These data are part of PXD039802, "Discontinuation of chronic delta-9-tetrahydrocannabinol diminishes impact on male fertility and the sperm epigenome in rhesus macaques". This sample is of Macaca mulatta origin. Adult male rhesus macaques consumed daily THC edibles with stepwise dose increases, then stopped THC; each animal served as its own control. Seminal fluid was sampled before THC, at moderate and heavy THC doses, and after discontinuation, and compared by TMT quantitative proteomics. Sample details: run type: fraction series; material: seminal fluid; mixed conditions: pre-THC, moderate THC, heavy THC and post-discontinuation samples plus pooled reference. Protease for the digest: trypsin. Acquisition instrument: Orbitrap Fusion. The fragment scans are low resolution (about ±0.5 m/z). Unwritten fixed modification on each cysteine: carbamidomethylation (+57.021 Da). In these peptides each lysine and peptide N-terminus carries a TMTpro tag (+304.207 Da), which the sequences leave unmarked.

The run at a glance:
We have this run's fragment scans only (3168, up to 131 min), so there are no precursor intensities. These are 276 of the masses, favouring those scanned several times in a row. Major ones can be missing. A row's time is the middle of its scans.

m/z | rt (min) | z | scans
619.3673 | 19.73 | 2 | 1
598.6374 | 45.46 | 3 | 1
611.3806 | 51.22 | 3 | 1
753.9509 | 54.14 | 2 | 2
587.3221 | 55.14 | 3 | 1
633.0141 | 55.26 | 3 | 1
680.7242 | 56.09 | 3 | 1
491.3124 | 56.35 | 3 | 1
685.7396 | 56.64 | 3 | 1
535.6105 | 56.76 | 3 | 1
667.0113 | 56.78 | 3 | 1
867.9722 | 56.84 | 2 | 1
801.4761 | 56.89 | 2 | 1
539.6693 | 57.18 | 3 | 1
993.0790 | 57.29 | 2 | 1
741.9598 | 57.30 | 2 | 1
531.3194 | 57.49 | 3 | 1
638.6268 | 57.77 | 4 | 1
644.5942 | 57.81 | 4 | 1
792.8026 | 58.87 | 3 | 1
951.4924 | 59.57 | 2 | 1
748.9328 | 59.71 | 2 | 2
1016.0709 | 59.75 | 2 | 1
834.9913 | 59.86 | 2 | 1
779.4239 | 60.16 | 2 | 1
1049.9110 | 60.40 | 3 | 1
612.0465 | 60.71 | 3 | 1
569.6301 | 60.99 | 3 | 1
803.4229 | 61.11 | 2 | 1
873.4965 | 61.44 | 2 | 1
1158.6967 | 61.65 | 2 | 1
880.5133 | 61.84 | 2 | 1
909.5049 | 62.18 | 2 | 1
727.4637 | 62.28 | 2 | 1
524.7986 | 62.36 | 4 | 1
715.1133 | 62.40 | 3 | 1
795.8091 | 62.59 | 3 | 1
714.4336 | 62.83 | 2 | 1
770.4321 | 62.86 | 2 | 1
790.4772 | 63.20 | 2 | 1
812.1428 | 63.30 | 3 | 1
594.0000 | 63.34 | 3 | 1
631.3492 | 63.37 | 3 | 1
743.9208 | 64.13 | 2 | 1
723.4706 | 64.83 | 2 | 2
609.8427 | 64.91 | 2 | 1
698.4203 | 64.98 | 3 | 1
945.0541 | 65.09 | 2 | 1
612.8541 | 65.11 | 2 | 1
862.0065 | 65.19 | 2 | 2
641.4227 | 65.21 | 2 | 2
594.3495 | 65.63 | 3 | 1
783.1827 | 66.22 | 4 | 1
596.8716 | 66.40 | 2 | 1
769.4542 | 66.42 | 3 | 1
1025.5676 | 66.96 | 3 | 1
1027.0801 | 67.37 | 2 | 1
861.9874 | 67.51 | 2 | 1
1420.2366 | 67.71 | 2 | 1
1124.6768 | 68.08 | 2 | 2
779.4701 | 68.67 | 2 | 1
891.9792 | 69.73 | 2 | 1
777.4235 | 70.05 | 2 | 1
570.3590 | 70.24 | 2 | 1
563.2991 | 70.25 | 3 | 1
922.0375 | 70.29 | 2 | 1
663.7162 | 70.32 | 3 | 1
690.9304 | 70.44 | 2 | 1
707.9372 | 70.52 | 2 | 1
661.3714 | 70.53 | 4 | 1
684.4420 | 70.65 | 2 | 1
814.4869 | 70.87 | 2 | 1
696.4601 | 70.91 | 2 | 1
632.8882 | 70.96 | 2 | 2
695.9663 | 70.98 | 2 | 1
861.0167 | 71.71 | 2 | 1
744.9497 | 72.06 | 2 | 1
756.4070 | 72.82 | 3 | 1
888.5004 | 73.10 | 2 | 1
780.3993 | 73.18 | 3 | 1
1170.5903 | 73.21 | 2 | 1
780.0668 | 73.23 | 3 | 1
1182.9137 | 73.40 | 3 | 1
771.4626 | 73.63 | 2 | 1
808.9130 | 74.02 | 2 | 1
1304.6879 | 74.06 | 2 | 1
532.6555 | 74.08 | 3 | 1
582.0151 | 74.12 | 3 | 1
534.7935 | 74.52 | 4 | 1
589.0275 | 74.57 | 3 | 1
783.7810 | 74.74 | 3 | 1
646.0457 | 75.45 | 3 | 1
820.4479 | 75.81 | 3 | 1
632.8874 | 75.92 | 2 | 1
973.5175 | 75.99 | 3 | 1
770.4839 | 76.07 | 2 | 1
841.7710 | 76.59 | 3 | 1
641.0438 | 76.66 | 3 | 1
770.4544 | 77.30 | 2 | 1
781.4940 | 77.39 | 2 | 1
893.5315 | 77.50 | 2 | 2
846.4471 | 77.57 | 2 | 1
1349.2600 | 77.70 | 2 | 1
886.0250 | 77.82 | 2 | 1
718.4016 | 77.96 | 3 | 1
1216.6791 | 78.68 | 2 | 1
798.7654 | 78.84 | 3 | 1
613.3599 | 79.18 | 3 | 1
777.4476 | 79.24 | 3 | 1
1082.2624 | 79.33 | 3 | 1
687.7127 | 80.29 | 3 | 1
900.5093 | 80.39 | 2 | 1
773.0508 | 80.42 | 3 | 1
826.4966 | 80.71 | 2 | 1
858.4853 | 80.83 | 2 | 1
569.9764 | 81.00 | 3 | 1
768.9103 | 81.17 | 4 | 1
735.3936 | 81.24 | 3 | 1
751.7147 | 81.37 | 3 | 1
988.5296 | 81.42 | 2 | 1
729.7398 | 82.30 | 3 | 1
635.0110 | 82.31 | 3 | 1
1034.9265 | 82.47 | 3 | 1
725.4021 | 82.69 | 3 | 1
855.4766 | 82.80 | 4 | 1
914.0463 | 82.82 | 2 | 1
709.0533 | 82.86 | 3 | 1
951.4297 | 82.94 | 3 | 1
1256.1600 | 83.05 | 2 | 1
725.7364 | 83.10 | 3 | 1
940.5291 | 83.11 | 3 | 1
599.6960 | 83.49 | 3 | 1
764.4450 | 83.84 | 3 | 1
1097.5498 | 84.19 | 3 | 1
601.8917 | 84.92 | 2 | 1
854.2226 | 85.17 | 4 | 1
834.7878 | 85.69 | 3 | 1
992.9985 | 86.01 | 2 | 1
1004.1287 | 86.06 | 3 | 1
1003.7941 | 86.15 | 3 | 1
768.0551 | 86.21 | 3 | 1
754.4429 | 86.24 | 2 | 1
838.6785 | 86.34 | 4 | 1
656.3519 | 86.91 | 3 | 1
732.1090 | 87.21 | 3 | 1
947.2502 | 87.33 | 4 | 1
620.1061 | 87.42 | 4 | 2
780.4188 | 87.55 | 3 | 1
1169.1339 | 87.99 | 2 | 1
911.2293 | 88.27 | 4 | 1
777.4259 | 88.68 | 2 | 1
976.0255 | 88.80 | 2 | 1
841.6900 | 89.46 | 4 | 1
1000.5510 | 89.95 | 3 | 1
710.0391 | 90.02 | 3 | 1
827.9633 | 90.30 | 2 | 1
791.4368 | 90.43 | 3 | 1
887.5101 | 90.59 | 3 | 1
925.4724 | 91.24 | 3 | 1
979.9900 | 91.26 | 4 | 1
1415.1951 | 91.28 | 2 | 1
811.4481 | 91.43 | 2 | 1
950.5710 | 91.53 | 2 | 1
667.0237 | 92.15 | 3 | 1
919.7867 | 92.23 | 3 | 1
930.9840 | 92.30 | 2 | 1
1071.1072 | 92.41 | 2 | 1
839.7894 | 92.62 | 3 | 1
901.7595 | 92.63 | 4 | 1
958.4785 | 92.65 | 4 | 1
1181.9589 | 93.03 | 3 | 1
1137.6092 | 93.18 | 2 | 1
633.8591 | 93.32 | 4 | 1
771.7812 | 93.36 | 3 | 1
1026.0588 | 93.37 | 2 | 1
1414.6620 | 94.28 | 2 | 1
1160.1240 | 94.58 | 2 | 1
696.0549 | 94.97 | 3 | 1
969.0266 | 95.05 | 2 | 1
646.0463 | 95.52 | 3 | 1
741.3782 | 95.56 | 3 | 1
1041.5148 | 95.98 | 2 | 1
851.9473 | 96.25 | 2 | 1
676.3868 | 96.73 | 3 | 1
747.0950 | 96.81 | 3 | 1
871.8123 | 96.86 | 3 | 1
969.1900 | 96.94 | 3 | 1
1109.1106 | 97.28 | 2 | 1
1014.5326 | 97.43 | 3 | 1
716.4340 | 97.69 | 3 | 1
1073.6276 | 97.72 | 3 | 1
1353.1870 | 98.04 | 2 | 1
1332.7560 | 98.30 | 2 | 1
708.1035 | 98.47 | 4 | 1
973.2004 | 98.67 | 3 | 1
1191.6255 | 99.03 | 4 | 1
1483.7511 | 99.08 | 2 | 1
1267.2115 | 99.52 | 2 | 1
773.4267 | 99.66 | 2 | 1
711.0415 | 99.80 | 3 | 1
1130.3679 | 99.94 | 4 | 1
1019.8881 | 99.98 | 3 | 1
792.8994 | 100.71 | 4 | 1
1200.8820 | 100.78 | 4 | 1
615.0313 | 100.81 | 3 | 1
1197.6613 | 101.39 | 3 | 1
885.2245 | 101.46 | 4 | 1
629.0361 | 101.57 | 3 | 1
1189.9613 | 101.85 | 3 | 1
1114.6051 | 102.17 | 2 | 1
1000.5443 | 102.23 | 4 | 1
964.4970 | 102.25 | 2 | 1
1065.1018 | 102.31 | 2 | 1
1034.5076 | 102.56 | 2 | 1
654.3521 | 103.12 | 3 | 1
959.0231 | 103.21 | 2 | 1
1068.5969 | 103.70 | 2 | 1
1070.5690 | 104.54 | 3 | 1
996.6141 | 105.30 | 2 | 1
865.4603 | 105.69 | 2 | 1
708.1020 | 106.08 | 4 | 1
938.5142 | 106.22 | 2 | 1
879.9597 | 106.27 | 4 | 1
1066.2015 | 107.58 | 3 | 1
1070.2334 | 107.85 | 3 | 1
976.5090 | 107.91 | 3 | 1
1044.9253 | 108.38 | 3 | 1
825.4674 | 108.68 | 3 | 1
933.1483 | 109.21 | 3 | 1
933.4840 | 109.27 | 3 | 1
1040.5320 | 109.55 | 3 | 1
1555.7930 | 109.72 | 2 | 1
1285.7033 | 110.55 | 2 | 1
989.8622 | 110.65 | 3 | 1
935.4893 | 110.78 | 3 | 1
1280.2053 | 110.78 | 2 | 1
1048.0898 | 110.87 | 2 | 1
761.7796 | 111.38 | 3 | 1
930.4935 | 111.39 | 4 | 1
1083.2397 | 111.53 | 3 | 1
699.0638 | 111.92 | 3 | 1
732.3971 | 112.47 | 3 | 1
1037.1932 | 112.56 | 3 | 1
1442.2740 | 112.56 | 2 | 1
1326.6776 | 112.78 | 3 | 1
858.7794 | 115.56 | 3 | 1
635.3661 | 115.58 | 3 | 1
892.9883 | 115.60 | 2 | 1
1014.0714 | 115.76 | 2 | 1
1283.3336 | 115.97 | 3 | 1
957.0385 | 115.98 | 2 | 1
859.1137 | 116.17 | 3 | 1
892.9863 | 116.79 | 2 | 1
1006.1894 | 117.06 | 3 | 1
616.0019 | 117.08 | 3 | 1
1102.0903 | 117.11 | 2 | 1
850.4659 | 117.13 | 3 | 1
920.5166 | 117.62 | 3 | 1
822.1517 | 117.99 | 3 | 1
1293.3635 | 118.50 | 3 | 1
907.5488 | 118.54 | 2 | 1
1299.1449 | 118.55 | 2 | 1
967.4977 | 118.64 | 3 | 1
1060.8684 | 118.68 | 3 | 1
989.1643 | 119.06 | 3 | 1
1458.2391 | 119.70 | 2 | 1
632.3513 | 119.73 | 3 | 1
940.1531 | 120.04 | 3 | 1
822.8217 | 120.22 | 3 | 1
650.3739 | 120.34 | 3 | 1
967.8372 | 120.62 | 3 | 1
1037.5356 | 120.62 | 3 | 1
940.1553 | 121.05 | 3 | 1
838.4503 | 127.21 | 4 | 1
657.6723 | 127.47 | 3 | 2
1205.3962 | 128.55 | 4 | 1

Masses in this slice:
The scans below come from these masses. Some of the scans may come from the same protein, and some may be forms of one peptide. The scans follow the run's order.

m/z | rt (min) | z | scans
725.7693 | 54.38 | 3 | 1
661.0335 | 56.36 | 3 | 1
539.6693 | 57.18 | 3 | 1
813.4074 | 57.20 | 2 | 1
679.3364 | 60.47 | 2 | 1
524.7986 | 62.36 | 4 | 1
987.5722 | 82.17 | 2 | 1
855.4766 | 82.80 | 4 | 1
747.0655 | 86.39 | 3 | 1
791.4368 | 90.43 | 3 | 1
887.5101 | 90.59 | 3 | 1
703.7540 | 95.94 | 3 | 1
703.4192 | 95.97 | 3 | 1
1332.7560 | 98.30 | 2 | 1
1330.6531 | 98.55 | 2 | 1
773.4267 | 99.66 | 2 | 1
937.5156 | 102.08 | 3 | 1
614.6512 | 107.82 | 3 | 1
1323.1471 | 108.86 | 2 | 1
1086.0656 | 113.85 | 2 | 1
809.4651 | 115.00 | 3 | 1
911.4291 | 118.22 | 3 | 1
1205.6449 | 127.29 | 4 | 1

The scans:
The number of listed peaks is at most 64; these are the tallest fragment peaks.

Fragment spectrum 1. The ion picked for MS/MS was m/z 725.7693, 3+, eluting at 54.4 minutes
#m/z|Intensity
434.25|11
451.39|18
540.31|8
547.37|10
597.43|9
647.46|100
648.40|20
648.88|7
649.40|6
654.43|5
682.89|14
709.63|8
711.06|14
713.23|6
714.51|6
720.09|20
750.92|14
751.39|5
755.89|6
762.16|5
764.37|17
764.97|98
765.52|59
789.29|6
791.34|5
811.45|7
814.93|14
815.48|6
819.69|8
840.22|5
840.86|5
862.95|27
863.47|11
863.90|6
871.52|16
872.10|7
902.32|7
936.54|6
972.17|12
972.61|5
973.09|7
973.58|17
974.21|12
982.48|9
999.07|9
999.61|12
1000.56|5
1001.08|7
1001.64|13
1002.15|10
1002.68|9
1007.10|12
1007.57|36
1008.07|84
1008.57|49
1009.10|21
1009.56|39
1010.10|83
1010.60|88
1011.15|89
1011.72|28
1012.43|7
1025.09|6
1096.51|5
Top candidate: EITYGNNKPVK
Chance of being right: 99%
Source protein: Acrosin (ACR, F7G426)
Peaks accounted for: b1 (434.25), y1 (451.39), b2 (547.37), y5++ (597.43), y3 (647.46), y6++ (654.43), y7++ (682.89), p-H2O+++ (720.09), y8++ (764.37), b4 (811.45), y9++ (814.93), y10++ (871.52), b6 (982.48), b7 (1096.51)

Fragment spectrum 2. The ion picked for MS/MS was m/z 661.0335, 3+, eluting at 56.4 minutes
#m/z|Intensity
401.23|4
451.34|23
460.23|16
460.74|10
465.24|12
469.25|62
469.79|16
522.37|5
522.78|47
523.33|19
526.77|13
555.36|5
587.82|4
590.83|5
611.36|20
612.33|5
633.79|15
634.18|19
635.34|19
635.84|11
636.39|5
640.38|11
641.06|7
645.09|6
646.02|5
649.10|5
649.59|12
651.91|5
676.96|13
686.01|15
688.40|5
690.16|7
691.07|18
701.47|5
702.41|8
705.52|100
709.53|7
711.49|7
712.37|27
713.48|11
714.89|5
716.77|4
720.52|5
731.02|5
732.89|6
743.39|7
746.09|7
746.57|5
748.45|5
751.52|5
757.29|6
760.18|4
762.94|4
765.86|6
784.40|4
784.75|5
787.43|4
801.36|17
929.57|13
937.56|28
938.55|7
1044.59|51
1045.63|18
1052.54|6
Top candidate: HLFVQDPQTCK
Chance of being right: 99%
Source protein: Vascular permeability factor (VEGFA, F6RW12)
Peaks accounted for: b4++ (401.23), y1 (451.34), y5-H2O++ (460.23), b5++ (465.24), y5++ (469.25), b6++ (522.78), y6++ (526.77), b2 (555.36), y7++ (590.83), y2 (611.36), y2 iso1 (612.33), b8++ (635.84), y8++ (640.38), b9-H2O++ (676.96), b9++ (686.01), b3 (702.41), y3 (712.37), y3 iso1 (713.48), b10++ (765.86), b4 (801.36), b5 (929.57), y5 (937.56), y5 iso1 (938.55), b6 (1044.59), b6 iso1 (1045.63), y6 (1052.54)

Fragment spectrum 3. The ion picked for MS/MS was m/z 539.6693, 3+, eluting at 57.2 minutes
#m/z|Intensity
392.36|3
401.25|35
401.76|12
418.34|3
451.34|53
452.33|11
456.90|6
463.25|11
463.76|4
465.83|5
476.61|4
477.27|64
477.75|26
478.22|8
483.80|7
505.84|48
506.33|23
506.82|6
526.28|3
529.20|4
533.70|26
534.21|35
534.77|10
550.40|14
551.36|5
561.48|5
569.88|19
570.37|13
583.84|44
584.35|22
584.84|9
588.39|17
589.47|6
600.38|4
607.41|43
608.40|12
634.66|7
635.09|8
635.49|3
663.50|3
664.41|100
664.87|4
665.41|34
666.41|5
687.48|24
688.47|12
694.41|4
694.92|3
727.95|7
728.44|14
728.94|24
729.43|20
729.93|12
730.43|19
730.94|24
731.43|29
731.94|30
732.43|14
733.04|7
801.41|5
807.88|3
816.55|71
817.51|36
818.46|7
Top candidate: IGLVEHGGVK
Chance of being right: 99%
Source protein: Phospholipase A1 member A (PLA1A, F6REC7)
Peaks accounted for: y5++ (401.25), b1 (418.34), y1 (451.34), y1 iso1 (452.33), y6++ (465.83), b6++ (477.27), b7++ (505.84), y2 (550.40), y2 iso1 (551.36), b3-H2O (570.37), b9++ (583.84), b3 (588.39), y9++ (600.38), y3 (607.41), y3 iso1 (608.40), y4 (664.41), b4 (687.48), b4 iso1 (688.47), y5 (801.41), b5 (816.55), b5 iso1 (817.51)

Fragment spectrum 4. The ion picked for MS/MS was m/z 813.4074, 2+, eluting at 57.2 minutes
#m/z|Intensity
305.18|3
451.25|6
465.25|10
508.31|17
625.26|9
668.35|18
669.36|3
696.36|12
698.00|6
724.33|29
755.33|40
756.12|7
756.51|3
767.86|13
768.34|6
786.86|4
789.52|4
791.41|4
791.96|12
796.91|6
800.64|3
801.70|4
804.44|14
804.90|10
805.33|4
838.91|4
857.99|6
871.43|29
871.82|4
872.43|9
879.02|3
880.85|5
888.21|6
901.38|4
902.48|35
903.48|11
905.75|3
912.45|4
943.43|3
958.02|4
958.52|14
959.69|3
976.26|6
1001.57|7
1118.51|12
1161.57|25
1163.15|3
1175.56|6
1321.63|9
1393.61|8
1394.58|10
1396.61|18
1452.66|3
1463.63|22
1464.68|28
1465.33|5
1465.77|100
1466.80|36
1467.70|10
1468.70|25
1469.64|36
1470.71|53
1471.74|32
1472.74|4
Top candidate: CCVFSCGK
Chance of being right: 99%
Source protein: Eppin (EPPIN, Q9BDL1)
Peaks accounted for: y1 (451.25), b1 (465.25), y2 (508.31), b2 (625.26), y3 (668.35), y3 iso1 (669.36), a3 (696.36), b3 (724.33), y4 (755.33), p-H2O++ (804.44), b4 (871.43), y5 (902.48), y5 iso1 (903.48), b5 (958.52), b5 iso1 (959.69), y6 (1001.57), b6 (1118.51), y7 (1161.57), b7 (1175.56)

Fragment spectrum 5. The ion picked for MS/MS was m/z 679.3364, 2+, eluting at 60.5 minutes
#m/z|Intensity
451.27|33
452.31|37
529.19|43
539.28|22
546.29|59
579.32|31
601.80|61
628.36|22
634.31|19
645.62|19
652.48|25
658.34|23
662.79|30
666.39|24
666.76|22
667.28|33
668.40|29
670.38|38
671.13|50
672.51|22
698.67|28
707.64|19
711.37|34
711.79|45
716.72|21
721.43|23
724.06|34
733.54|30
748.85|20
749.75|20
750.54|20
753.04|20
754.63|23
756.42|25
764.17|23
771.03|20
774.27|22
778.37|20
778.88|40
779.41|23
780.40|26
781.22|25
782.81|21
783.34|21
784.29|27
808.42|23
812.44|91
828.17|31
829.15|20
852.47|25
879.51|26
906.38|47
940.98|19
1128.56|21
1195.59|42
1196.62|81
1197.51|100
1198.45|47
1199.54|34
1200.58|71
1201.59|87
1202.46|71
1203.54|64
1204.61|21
Top candidate: FSLCPGGCR
Chance of being right: 90%
Source protein: Multiple epidermal growth factor-like domains protein 8 (MEGF8, A0A1D5Q5S1)
Peaks accounted for: b1 (452.31), b2 (539.28), y5 (546.29), b3-H2O (634.31), b3 (652.48), p-H2O++ (670.38), b4 (812.44), y8 (906.38)

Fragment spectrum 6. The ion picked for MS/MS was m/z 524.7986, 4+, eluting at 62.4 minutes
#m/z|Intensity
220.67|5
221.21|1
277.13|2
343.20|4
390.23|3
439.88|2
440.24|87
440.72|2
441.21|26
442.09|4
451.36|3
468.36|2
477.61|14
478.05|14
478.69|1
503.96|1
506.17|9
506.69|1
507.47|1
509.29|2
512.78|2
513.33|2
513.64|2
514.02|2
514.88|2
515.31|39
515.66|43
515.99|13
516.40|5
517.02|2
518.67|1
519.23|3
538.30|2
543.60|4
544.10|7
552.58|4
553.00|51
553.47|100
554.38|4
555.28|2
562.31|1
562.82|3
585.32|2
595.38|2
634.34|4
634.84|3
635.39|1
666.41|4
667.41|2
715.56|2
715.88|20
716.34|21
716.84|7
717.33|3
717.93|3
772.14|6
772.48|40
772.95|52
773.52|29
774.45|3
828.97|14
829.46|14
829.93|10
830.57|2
Top candidate: GVAMHRPDVYLLPPAR
Chance of being right: 99%
Source protein: Ig-like domain-containing protein (EGK_18625, G7MWV9)
Peaks accounted for: y4++ (220.67), y3 (343.20), y4 (440.24), b10+++ (477.61), b11+++ (515.66), y5 (553.47), y5 iso1 (554.38), b9++ (634.34), y6 (666.41), y6 iso1 (667.41), b10++ (716.34), b11++ (772.48), b12++ (828.97), y7 (829.46)

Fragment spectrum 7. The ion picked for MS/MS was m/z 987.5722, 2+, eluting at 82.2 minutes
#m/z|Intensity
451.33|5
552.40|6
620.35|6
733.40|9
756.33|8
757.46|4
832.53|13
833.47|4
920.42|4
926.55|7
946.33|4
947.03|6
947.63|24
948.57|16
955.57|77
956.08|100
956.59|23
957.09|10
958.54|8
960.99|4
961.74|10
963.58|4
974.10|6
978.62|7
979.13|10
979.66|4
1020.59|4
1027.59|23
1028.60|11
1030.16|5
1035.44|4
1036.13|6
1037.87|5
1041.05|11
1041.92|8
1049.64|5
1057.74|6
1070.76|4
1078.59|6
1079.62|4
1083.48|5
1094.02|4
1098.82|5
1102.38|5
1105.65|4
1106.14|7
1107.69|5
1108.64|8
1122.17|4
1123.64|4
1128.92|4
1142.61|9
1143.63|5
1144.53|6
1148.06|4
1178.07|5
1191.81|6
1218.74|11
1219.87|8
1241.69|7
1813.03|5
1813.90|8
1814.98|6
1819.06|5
Top candidate: TLTIVDTGIGM(+15.99)TK
Chance of being right: 65%
Close rivals: TLTLVDTGIGM(+15.99)TK (confidence 30%)
The sequence fits with Ile and with Leu.
Source protein: Heat shock protein 90 alpha family class A member 1 (HSP90AA1, A0A5F8ARZ4)
Peaks accounted for, taking the likeliest candidate: y1 (451.33), y2 (552.40), b3 (620.35), b4 (733.40), y4 (756.33), y4 iso1 (757.46), b5 (832.53), b5 iso1 (833.47), y6 (926.55), b6 (947.63), b6 iso1 (948.57), p-H2O++ (978.62), a7 (1020.59), y7 (1027.59), y7 iso1 (1028.60), b8 (1105.65), y8 (1142.61), y8 iso1 (1143.63), b9 (1218.74), b9 iso1 (1219.87), y9 (1241.69)

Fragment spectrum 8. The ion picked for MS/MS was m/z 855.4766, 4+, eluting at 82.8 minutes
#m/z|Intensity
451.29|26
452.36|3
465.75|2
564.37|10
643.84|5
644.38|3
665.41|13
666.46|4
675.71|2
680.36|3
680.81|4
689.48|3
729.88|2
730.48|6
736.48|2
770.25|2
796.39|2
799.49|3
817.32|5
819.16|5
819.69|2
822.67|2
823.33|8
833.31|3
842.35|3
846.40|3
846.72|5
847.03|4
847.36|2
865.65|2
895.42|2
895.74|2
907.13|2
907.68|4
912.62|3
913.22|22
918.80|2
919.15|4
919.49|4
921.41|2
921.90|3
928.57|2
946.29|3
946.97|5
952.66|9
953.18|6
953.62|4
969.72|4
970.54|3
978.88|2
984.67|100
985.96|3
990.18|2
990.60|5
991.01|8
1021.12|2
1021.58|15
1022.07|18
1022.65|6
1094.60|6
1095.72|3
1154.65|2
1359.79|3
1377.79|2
Top candidate: AIQLSYNPDESSKPNTIDTATLK
Chance of being right: 90%
Source protein: Fibrinogen gamma chain (EGK_16177, F6UYY8)
Peaks accounted for: y1 (451.29), y1 iso1 (452.36), y2 (564.37), y3 (665.41), y3 iso1 (666.46), b4 (730.48), y4 (736.48), b5-H2O (799.49), y6 (952.66), b13++ (1021.58), b7 (1094.60), b7 iso1 (1095.72), y10-H2O (1359.79)

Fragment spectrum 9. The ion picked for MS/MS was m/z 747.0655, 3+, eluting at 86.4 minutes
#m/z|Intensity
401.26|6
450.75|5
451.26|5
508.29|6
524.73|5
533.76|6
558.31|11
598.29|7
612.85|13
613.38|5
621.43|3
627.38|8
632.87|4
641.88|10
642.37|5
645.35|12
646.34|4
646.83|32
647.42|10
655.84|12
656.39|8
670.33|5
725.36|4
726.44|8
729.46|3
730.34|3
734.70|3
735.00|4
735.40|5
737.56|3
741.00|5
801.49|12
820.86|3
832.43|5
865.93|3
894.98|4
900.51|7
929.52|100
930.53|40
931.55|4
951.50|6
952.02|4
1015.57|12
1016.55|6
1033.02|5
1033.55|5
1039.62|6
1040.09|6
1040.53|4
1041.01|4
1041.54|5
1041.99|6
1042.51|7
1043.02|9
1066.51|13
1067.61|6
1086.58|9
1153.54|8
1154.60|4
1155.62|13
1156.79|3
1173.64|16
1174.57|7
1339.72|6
Top candidate: GPVSVGVDASHPSFFLYR
Chance of being right: 99%
Source protein: Cathepsin K (CTSS, F7B4I9)
Peaks accounted for: y3 (451.26), y8++ (533.76), b3 (558.31), y4 (598.29), y10++ (612.85), b4-H2O (627.38), b4 (645.35), b4 iso1 (646.34), b11-H2O++ (646.83), b11++ (655.84), y11++ (670.33), b5-H2O (726.44), b6 (801.49), y6 (832.43), b15++ (894.98), b7 (900.51), y7 (929.52), y7 iso1 (930.53), b16++ (951.50), b8 (1015.57), b8 iso1 (1016.55), b17++ (1033.02), y8 (1066.51), y8 iso1 (1067.61), b9 (1086.58), y9 (1153.54), y9 iso1 (1154.60), b10-H2O (1155.62), b10-H2O iso1 (1156.79), b10 (1173.64), b10 iso1 (1174.57), y11 (1339.72)

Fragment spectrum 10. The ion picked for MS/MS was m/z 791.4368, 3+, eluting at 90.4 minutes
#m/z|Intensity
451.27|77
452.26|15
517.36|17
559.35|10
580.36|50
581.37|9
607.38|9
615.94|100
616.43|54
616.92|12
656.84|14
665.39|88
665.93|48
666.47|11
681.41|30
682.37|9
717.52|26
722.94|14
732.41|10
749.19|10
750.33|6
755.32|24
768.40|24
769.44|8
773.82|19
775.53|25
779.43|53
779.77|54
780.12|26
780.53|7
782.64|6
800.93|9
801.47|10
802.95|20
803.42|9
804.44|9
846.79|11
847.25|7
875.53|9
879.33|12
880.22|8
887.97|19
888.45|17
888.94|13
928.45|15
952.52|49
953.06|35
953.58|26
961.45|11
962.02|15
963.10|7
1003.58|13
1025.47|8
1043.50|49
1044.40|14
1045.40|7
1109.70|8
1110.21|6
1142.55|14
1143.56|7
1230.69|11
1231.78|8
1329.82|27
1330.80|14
Top candidate: LVSLSAQNLVDCSTEK
Chance of being right: 99%
Source protein: Cathepsin K (CTSS, F7B4I9)
Peaks accounted for: y1 (451.27), y1 iso1 (452.26), b2 (517.36), b8++ (559.35), y2 (580.36), y2 iso1 (581.37), b9++ (615.94), b10++ (665.39), y3 (681.41), y3 iso1 (682.37), b4 (717.52), b11++ (722.94), y4 (768.40), y4 iso1 (769.44), b12++ (802.95), b13++ (846.79), b6 (875.53), b14-H2O++ (887.97), y5 (928.45), b15-H2O++ (952.52), b15++ (961.45), b7 (1003.58), y6-H2O (1025.47), y6 (1043.50), y6 iso1 (1044.40), y7 (1142.55), y7 iso1 (1143.56), b9 (1230.69), b9 iso1 (1231.78), b10 (1329.82), b10 iso1 (1330.80)

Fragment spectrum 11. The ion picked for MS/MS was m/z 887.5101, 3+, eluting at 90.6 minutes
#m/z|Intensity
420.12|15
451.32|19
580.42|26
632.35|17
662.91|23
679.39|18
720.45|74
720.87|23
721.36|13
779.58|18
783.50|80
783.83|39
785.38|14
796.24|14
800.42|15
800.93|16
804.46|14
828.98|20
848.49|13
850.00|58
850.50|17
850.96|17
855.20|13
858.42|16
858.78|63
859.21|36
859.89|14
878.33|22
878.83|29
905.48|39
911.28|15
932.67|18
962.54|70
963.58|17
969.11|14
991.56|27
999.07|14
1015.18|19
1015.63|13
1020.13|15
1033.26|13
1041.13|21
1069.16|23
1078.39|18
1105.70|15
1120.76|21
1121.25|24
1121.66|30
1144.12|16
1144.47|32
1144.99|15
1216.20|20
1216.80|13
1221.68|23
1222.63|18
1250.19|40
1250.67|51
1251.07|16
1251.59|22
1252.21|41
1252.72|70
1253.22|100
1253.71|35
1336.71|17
Top candidate: DVLFLKDCVGPEVEK
Chance of being right: 99%
Source protein: Phosphoglycerate kinase (PGK1, I0FSL5)
Peaks accounted for: b1 (420.12), y1 (451.32), y2 (580.42), b3 (632.35), b6++ (662.91), y3 (679.39), b7++ (720.45), b4 (779.58), b8++ (800.93), b9++ (850.00), b10++ (878.83), y5 (905.48), y6 (962.54), y6 iso1 (963.58), b12++ (991.56), y12++ (1015.18), b13++ (1041.13), b14++ (1105.70), y14++ (1121.25), y8 (1221.68), y8 iso1 (1222.63), y9 (1336.71)

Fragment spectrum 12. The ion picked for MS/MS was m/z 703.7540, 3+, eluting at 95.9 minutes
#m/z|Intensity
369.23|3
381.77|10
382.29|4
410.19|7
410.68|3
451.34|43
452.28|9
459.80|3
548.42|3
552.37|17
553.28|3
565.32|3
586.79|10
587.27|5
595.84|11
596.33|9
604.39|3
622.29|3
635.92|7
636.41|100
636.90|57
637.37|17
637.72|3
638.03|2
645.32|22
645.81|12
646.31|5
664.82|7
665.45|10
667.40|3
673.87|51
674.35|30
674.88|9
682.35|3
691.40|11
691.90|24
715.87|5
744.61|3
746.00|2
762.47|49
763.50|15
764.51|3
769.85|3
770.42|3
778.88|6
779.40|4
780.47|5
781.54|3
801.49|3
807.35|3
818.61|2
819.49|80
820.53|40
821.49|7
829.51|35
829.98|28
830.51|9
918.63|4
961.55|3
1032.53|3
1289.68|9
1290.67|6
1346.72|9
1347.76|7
Top candidate: ISEVLDAGTVGPLTK selected as M+1
Chance of being right: 99%
Source protein: Serpin domain-containing protein (EGK_09754, G7NKV3)
Peaks accounted for: y4++ (381.77), y1 (451.34), y1 iso1 (452.28), y6++ (459.80), y2 (552.37), y2 iso1 (553.28), b9-H2O++ (586.79), b9++ (595.84), b10-H2O++ (636.41), b10++ (645.32), b11-H2O++ (664.82), y3 (665.45), b11++ (673.87), y4 (762.47), y4 iso1 (763.50), b13++ (778.88), y5-H2O (801.49), y5 (819.49), y5 iso1 (820.53), b14++ (829.51), y6 (918.63), b6 (961.55), b7 (1032.53), b10 (1289.68), b10 iso1 (1290.67), b11 (1346.72), b11 iso1 (1347.76)

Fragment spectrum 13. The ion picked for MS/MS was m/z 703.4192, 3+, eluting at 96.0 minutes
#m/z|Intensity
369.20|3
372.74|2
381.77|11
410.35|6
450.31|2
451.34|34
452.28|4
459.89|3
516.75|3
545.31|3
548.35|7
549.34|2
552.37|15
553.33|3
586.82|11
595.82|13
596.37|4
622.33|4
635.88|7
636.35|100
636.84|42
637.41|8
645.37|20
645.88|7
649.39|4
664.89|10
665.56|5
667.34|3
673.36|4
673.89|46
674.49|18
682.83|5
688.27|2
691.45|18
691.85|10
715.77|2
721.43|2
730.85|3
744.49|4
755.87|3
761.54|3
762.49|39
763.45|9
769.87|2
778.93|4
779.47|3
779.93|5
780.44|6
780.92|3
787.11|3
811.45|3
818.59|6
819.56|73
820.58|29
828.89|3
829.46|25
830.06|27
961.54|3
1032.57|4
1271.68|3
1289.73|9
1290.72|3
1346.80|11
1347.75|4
Top candidate: ISEVLDAGTVGPLTK
Chance of being right: 99%
Source protein: Serpin domain-containing protein (EGK_09754, G7NKV3)
Peaks accounted for: y4++ (381.77), y5++ (410.35), y1 (451.34), y1 iso1 (452.28), y6++ (459.89), b8++ (545.31), y2 (552.37), y2 iso1 (553.33), b9-H2O++ (586.82), b9++ (595.82), b10-H2O++ (636.35), b10++ (645.37), b11-H2O++ (664.89), y3 (665.56), b11++ (673.89), y4-H2O (744.49), y4 (762.49), y4 iso1 (763.45), b13++ (778.93), a5 (818.59), y5 (819.56), y5 iso1 (820.58), b14++ (829.46), b6 (961.54), b7 (1032.57), b10-H2O (1271.68), b10 (1289.73), b10 iso1 (1290.72), b11 (1346.80), b11 iso1 (1347.75)

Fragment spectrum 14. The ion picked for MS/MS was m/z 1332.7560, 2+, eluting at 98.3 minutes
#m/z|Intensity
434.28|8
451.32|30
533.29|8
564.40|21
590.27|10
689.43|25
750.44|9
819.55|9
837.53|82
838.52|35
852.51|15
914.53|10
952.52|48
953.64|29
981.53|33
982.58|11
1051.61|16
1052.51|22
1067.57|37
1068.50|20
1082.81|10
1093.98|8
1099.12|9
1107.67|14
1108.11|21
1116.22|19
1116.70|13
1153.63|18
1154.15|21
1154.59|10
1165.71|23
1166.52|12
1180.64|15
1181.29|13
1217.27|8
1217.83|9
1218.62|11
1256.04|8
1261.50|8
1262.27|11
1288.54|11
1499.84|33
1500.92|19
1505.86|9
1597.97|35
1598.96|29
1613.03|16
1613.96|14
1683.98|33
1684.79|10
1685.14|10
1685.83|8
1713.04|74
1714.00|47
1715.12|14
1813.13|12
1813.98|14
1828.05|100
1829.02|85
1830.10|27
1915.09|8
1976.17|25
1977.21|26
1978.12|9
Top candidate: EVGVYEALKDDSWLK
Chance of being right: 99%
Source protein: Malate dehydrogenase (MDH1, A0A1D5R251)
Peaks accounted for: b1 (434.28), y1 (451.32), b2 (533.29), y2 (564.40), b3 (590.27), b4 (689.43), y3 or y7++ (750.44), y4-H2O (819.55), y4 (837.53), y4 iso1 (838.52), b5 (852.51), b11++ (914.53), y5 (952.52), y5 iso1 (953.64), b6 (981.53), b6 iso1 (982.58), b7 (1052.51), y6 (1067.57), y6 iso1 (1068.50), y14++ (1116.22), b8 (1165.71), b8 iso1 (1166.52), y7 (1499.84), y7 iso1 (1500.92), b9 (1597.97), b9 iso1 (1598.96), y8 (1613.03), y8 iso1 (1613.96), y9 (1683.98), y9 iso1 (1684.79), b10 (1713.04), b10 iso1 (1714.00), y10 (1813.13), y10 iso1 (1813.98), b11 (1828.05), b11 iso1 (1829.02), b12 (1915.09), y11 (1976.17), y11 iso1 (1977.21)

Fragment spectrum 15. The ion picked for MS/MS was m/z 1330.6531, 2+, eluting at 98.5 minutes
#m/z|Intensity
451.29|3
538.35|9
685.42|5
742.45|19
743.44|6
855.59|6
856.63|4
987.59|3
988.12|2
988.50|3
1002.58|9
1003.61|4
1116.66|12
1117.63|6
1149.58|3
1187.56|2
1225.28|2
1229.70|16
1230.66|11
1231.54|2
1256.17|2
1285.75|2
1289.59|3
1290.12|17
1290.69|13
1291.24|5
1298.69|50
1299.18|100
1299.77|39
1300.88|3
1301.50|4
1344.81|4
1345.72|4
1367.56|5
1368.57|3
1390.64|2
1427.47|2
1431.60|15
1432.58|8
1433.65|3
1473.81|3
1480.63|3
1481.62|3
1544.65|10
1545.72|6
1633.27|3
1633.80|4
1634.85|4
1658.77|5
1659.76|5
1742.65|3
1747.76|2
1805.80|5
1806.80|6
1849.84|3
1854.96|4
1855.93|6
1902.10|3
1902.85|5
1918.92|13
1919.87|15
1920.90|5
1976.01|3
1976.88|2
Top candidate: LSCM(+15.99)TNCEDINFLGFSK
Chance of being right: 99%
Source protein: Prostate and testis expressed 2 (PATE2, A0A1D5QFY0)
Peaks accounted for: y1 (451.29), y2 (538.35), y3 (685.42), y4 (742.45), y4 iso1 (743.44), y5 (855.59), y5 iso1 (856.63), y6 (1002.58), y6 iso1 (1003.61), y7 (1116.66), y7 iso1 (1117.63), b7 (1187.56), y8 (1229.70), y8 iso1 (1230.66), b8-H2O (1298.69), y9 (1344.81), y9 iso1 (1345.72), b9 (1431.60), b9 iso1 (1432.58), y10 (1473.81), b10 (1544.65), b10 iso1 (1545.72), y11 (1633.80), y11 iso1 (1634.85), b11 (1658.77), b11 iso1 (1659.76), y12 (1747.76), b12 (1805.80), b12 iso1 (1806.80), b13 (1918.92), b13 iso1 (1919.87), b14 (1976.01), b14 iso1 (1976.88)

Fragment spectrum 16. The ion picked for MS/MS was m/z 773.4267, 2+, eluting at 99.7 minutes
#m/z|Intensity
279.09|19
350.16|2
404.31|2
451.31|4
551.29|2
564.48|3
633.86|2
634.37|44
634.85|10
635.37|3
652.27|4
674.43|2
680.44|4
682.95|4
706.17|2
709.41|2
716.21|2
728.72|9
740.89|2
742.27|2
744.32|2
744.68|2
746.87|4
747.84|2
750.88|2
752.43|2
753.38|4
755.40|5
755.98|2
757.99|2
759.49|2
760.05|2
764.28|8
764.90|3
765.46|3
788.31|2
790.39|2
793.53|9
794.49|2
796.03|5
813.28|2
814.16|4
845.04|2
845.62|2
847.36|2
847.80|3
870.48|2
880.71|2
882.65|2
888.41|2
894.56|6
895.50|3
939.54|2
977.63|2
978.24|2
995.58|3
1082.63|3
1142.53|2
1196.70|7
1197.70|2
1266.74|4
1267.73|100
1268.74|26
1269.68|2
Top candidate: VYLLTTSNAPY
Chance of being right: 99%
Source protein: Phospholipase A1 member A (PLA1A, F6REC7)
Peaks accounted for: y2 (279.09), y3 (350.16), b1 (404.31), y6 (652.27), b3 (680.44), y7 (753.38), p-H2O++ (764.28), b4 (793.53), b4 iso1 (794.49), b5 (894.56), b5 iso1 (895.50), b6-H2O (977.63), b6 (995.58), b7 (1082.63), y10 (1142.53), b8 (1196.70), b8 iso1 (1197.70), b9 (1267.73), b9 iso1 (1268.74)

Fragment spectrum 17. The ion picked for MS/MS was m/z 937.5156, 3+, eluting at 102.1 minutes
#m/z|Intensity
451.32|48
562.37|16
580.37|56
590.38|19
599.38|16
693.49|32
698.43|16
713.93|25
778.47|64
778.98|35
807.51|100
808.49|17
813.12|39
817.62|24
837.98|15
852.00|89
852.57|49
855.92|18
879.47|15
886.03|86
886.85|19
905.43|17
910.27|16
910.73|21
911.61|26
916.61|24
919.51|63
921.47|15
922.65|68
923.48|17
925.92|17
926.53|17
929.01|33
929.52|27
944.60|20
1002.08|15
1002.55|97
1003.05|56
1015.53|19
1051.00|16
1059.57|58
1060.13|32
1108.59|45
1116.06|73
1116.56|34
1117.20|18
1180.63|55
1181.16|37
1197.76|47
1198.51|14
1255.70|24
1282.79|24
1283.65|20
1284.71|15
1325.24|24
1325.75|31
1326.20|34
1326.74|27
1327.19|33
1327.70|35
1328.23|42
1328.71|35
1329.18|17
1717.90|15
Top candidate: LREQLGPVTQEFWDNLEK
Chance of being right: 99%
Source protein: Apolipoprotein A-I (APOA1, F7FQM7)
Peaks accounted for: y1 (451.32), y2-H2O (562.37), y2 (580.37), b8++ (599.38), y3 (693.49), b10++ (713.93), b11++ (778.47), y4 (807.51), y4 iso1 (808.49), b12++ (852.00), y12++ or y5-NH3 (905.43), a5 (916.61), y5 (922.65), y5 iso1 (923.48), b5-H2O (926.53), b5 (944.60), b14++ (1002.55), b15-NH3++ or b15-H2O++ (1051.00), b15++ (1059.57), y6 (1108.59), b16++ (1116.06), b17++ (1180.63), b8 (1197.76), y7 (1255.70)

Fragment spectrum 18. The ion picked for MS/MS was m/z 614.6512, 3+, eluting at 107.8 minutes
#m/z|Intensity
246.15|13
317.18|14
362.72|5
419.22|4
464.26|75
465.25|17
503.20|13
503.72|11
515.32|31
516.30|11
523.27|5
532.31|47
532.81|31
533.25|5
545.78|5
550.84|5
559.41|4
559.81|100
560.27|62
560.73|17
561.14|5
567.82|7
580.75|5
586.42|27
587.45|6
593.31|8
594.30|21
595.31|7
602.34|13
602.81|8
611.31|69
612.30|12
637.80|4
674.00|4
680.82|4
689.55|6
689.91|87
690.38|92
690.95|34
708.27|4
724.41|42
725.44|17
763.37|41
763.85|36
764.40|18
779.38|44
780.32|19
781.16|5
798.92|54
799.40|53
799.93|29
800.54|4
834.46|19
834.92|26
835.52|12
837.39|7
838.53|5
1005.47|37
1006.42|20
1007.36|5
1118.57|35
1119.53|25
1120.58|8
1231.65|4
Top candidate: CNISHFSDIFAAR
Chance of being right: 90%
Source protein: Arginine-glutamic acid dipeptide repeats protein (RERE, F7GDT6)
Peaks accounted for: y2 (246.15), y3 (317.18), y4 (464.26), y9++ or b6++ (532.31), y5-H2O (559.41), y12++ (689.55), b10++ (763.37), y7 or b4 (779.38), b11++ (798.92), b12++ (834.46)

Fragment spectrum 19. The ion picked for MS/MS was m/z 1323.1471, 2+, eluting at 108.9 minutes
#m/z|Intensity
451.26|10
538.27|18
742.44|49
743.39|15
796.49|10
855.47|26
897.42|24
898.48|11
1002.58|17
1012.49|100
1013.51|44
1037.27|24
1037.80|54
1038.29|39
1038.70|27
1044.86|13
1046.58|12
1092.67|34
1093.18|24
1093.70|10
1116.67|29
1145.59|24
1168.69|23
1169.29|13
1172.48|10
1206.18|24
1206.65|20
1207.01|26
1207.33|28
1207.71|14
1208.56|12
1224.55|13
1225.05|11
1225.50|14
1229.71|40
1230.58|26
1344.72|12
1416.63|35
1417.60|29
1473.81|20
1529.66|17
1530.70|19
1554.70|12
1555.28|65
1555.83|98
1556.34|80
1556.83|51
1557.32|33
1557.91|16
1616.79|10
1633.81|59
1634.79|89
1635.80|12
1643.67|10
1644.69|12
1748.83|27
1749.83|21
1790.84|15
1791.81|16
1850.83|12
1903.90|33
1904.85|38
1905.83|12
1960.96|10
Relative to scan 15, the neutral mass is about 15.01 Da lighter. Recurring here: scan 15's y4, y5, y6, y7, y8, y9, y10 and y11. Moved by the same mass: that scan's b7 to 1172.48, b9 to 1416.63, b10 to 1529.66, b11 to 1643.67, b12 to 1790.84.
Top candidate: LSCMTN(+0.98)CEDINFLGFSK
Chance of being right: 99%
Source protein: Prostate and testis expressed 2 (PATE2, A0A1D5QFY0)
Peaks accounted for: y1 (451.26), y2 (538.27), y4 (742.44), y4 iso1 (743.39), b4 (796.49), y5 (855.47), b5 (897.42), b5 iso1 (898.48), y6 (1002.58), b6 (1012.49), b6 iso1 (1013.51), y7 (1116.67), b7 (1172.48), y8 (1229.71), y8 iso1 (1230.58), y9 (1344.72), b9 (1416.63), b9 iso1 (1417.60), y10 (1473.81), b10 (1529.66), b10 iso1 (1530.70), y11-NH3 (1616.79), y11 (1633.81), b11 (1643.67), b11 iso1 (1644.69), y12 (1748.83), y12 iso1 (1749.83), b12 (1790.84), b12 iso1 (1791.81), b13 (1903.90), b13 iso1 (1904.85), b14 (1960.96)

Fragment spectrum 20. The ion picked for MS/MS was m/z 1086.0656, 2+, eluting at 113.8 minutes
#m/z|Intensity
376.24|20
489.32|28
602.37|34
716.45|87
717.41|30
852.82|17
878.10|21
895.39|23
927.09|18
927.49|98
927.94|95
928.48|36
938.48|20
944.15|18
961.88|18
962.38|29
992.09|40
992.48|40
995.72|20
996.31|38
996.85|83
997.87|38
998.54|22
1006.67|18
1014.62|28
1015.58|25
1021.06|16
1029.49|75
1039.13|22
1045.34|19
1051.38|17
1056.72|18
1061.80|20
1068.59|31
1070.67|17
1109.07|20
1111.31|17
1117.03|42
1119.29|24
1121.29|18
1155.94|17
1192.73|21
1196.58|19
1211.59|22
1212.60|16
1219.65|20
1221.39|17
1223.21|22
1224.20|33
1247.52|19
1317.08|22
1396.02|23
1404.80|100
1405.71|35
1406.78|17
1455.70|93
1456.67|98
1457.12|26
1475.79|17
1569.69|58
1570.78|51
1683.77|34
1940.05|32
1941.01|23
Top candidate: ALLNPFTATFELSDDGR
Chance of being right: 90%
Source protein: Epididymal-specific lipocalin-12 (EGK_07168, G7NEV7)
Peaks accounted for: b1 (376.24), b2 (489.32), b3 (602.37), b4 (716.45), b4 iso1 (717.41), y8 (938.48), b7 (1061.80), y11 (1211.59), y11 iso1 (1212.60), y13 (1455.70), y13 iso1 (1456.67), y14 (1569.69), y14 iso1 (1570.78), b15 (1940.05), b15 iso1 (1941.01)

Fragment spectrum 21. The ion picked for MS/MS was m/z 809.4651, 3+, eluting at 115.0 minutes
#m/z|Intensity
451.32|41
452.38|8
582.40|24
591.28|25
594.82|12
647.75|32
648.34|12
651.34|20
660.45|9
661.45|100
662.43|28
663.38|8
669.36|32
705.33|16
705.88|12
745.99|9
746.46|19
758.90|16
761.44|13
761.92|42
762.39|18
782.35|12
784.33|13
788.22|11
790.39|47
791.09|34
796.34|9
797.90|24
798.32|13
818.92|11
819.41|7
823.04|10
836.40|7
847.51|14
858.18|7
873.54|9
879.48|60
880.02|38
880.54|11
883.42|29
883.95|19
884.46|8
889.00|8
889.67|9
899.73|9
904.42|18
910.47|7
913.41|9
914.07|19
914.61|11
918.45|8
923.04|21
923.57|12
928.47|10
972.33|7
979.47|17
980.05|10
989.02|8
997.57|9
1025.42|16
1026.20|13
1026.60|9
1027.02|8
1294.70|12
Top candidate: TLQGLEIELQSQLSMK
Chance of being right: 90%
Source protein: Keratin, type I cytoskeletal 19 (KRT19, F7A635) (or a close relative)
Peaks accounted for: y1 (451.32), y1 iso1 (452.38), y2 (582.40), b8++ (594.82), b9++ or y3-H2O (651.34), y3 (669.36), b11++ (758.90), y4 (782.35), b12++ (823.04), b13++ (879.48), y5 (910.47), b14-H2O++ (914.07), a6 (918.45), b14++ (923.04), b6-H2O (928.47), y6 (997.57)

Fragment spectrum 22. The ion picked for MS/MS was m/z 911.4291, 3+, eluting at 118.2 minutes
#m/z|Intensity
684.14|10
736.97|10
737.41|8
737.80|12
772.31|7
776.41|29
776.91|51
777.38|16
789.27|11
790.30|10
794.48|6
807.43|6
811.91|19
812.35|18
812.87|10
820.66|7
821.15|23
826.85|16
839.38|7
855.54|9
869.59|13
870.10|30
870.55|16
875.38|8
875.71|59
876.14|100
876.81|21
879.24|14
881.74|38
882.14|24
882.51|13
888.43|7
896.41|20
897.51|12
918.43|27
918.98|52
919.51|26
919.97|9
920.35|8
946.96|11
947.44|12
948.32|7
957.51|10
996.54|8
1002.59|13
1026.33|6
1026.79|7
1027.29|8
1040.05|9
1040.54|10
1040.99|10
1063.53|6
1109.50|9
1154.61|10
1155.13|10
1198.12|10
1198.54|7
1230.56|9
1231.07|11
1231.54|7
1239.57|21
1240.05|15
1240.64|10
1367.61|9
Top candidate: VYINYYDMN(+0.98)AANVGWNNSTFA
Chance of being right: 40%
Close rivals: VYINYYDMNAAN(+0.98)VGWNNSTFA (confidence 10%); VYINYYDMNAANVGWNNSTFA selected as M+1 (confidence 10%); VYIN(+0.98)YYDMNAANVGWNNSTFA (confidence 5%)
Source protein: Macrophage migration inhibitory factor (MIF, Q6DN04), if the peptide is right
Peaks accounted for, taking the likeliest candidate: b10++ (776.91), b4 (794.48), b11++ (812.35), y7 (839.38), b12++ (869.59), y8 (896.41), y8 iso1 (897.51), b13++ (918.98), b14++ (947.44), b5 (957.51), b15++ (1040.54), y10 (1109.50), b17++ (1154.61), b18++ (1198.12)

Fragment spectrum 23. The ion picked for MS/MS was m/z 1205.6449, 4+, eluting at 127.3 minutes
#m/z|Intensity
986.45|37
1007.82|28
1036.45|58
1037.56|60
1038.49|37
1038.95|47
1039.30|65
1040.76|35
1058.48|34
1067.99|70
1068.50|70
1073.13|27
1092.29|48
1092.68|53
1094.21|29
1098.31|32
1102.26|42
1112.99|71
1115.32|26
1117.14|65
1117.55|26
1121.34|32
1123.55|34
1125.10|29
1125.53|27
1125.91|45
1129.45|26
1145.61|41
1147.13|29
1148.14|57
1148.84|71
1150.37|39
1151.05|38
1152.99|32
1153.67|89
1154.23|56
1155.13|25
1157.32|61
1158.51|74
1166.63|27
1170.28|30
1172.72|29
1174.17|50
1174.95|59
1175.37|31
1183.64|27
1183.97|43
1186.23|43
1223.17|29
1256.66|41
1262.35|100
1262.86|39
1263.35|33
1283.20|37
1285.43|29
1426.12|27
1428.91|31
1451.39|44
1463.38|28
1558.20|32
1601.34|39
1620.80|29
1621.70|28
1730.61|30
Top candidate: unknown

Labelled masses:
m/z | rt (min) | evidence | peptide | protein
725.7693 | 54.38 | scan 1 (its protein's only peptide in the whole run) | EITYGNNKPVK | ACR (rests on one peptide)
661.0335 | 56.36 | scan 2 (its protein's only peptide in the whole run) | HLFVQDPQTCK | VEGFA (rests on one peptide)
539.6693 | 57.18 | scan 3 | IGLVEHGGVK | PLA1A
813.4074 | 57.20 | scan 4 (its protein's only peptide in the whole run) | CCVFSCGK | EPPIN (rests on one peptide)
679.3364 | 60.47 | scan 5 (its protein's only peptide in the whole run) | FSLCPGGCR | MEGF8 (rests on one peptide)
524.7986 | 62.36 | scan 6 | GVAMHRPDVYLLPPAR | Ig-like domain-containing protein (G7MWV9)
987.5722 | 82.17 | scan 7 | TLTIVDTGIGM(+15.99)TK (I or L uncertain) | HSP90AA1
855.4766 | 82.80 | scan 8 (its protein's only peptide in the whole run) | AIQLSYNPDESSKPNTIDTATLK | Fibrinogen gamma chain (F6UYY8) (rests on one peptide)
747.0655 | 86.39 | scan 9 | GPVSVGVDASHPSFFLYR | CTSS
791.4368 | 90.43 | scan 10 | LVSLSAQNLVDCSTEK | CTSS
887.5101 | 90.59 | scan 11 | DVLFLKDCVGPEVEK | PGK1
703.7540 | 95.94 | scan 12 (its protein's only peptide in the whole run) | ISEVLDAGTVGPLTK selected as M+1 | Serpin domain-containing protein (G7NKV3) (rests on one peptide)
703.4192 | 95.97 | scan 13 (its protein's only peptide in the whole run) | ISEVLDAGTVGPLTK | Serpin domain-containing protein (G7NKV3) (rests on one peptide)
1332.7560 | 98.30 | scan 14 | EVGVYEALKDDSWLK | MDH1
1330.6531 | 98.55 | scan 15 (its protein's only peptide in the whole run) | LSCM(+15.99)TNCEDINFLGFSK | PATE2 (rests on one peptide)
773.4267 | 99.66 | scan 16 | VYLLTTSNAPY | PLA1A
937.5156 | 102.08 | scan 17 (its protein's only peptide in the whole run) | LREQLGPVTQEFWDNLEK | APOA1 (rests on one peptide)
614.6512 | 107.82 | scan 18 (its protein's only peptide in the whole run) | CNISHFSDIFAAR | RERE (rests on one peptide)
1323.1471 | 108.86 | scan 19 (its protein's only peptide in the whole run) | LSCMTN(+0.98)CEDINFLGFSK | PATE2 (rests on one peptide)
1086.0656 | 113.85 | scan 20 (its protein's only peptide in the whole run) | ALLNPFTATFELSDDGR | Epididymal-specific lipocalin-12 (G7NEV7) (rests on one peptide)
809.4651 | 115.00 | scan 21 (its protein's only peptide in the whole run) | TLQGLEIELQSQLSMK | KRT19 (or a close relative) (rests on one peptide)
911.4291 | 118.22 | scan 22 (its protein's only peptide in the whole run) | VYINYYDMN(+0.98)AANVGWNNSTFA (only a guess) | MIF, if the peptide is right (rests on one peptide)
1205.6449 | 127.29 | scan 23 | unknown | -

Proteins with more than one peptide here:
- Scans 3 and 16: 2 peptides of Phospholipase A1 member A (PLA1A, F6REC7). These scans cover residues 349-358 and 368-378 of its 498 residues.
- Scans 9 and 10: 2 peptides of Cathepsin K (CTSS, F7B4I9). These scans cover residues 159-174 and 246-263 of its 354 residues.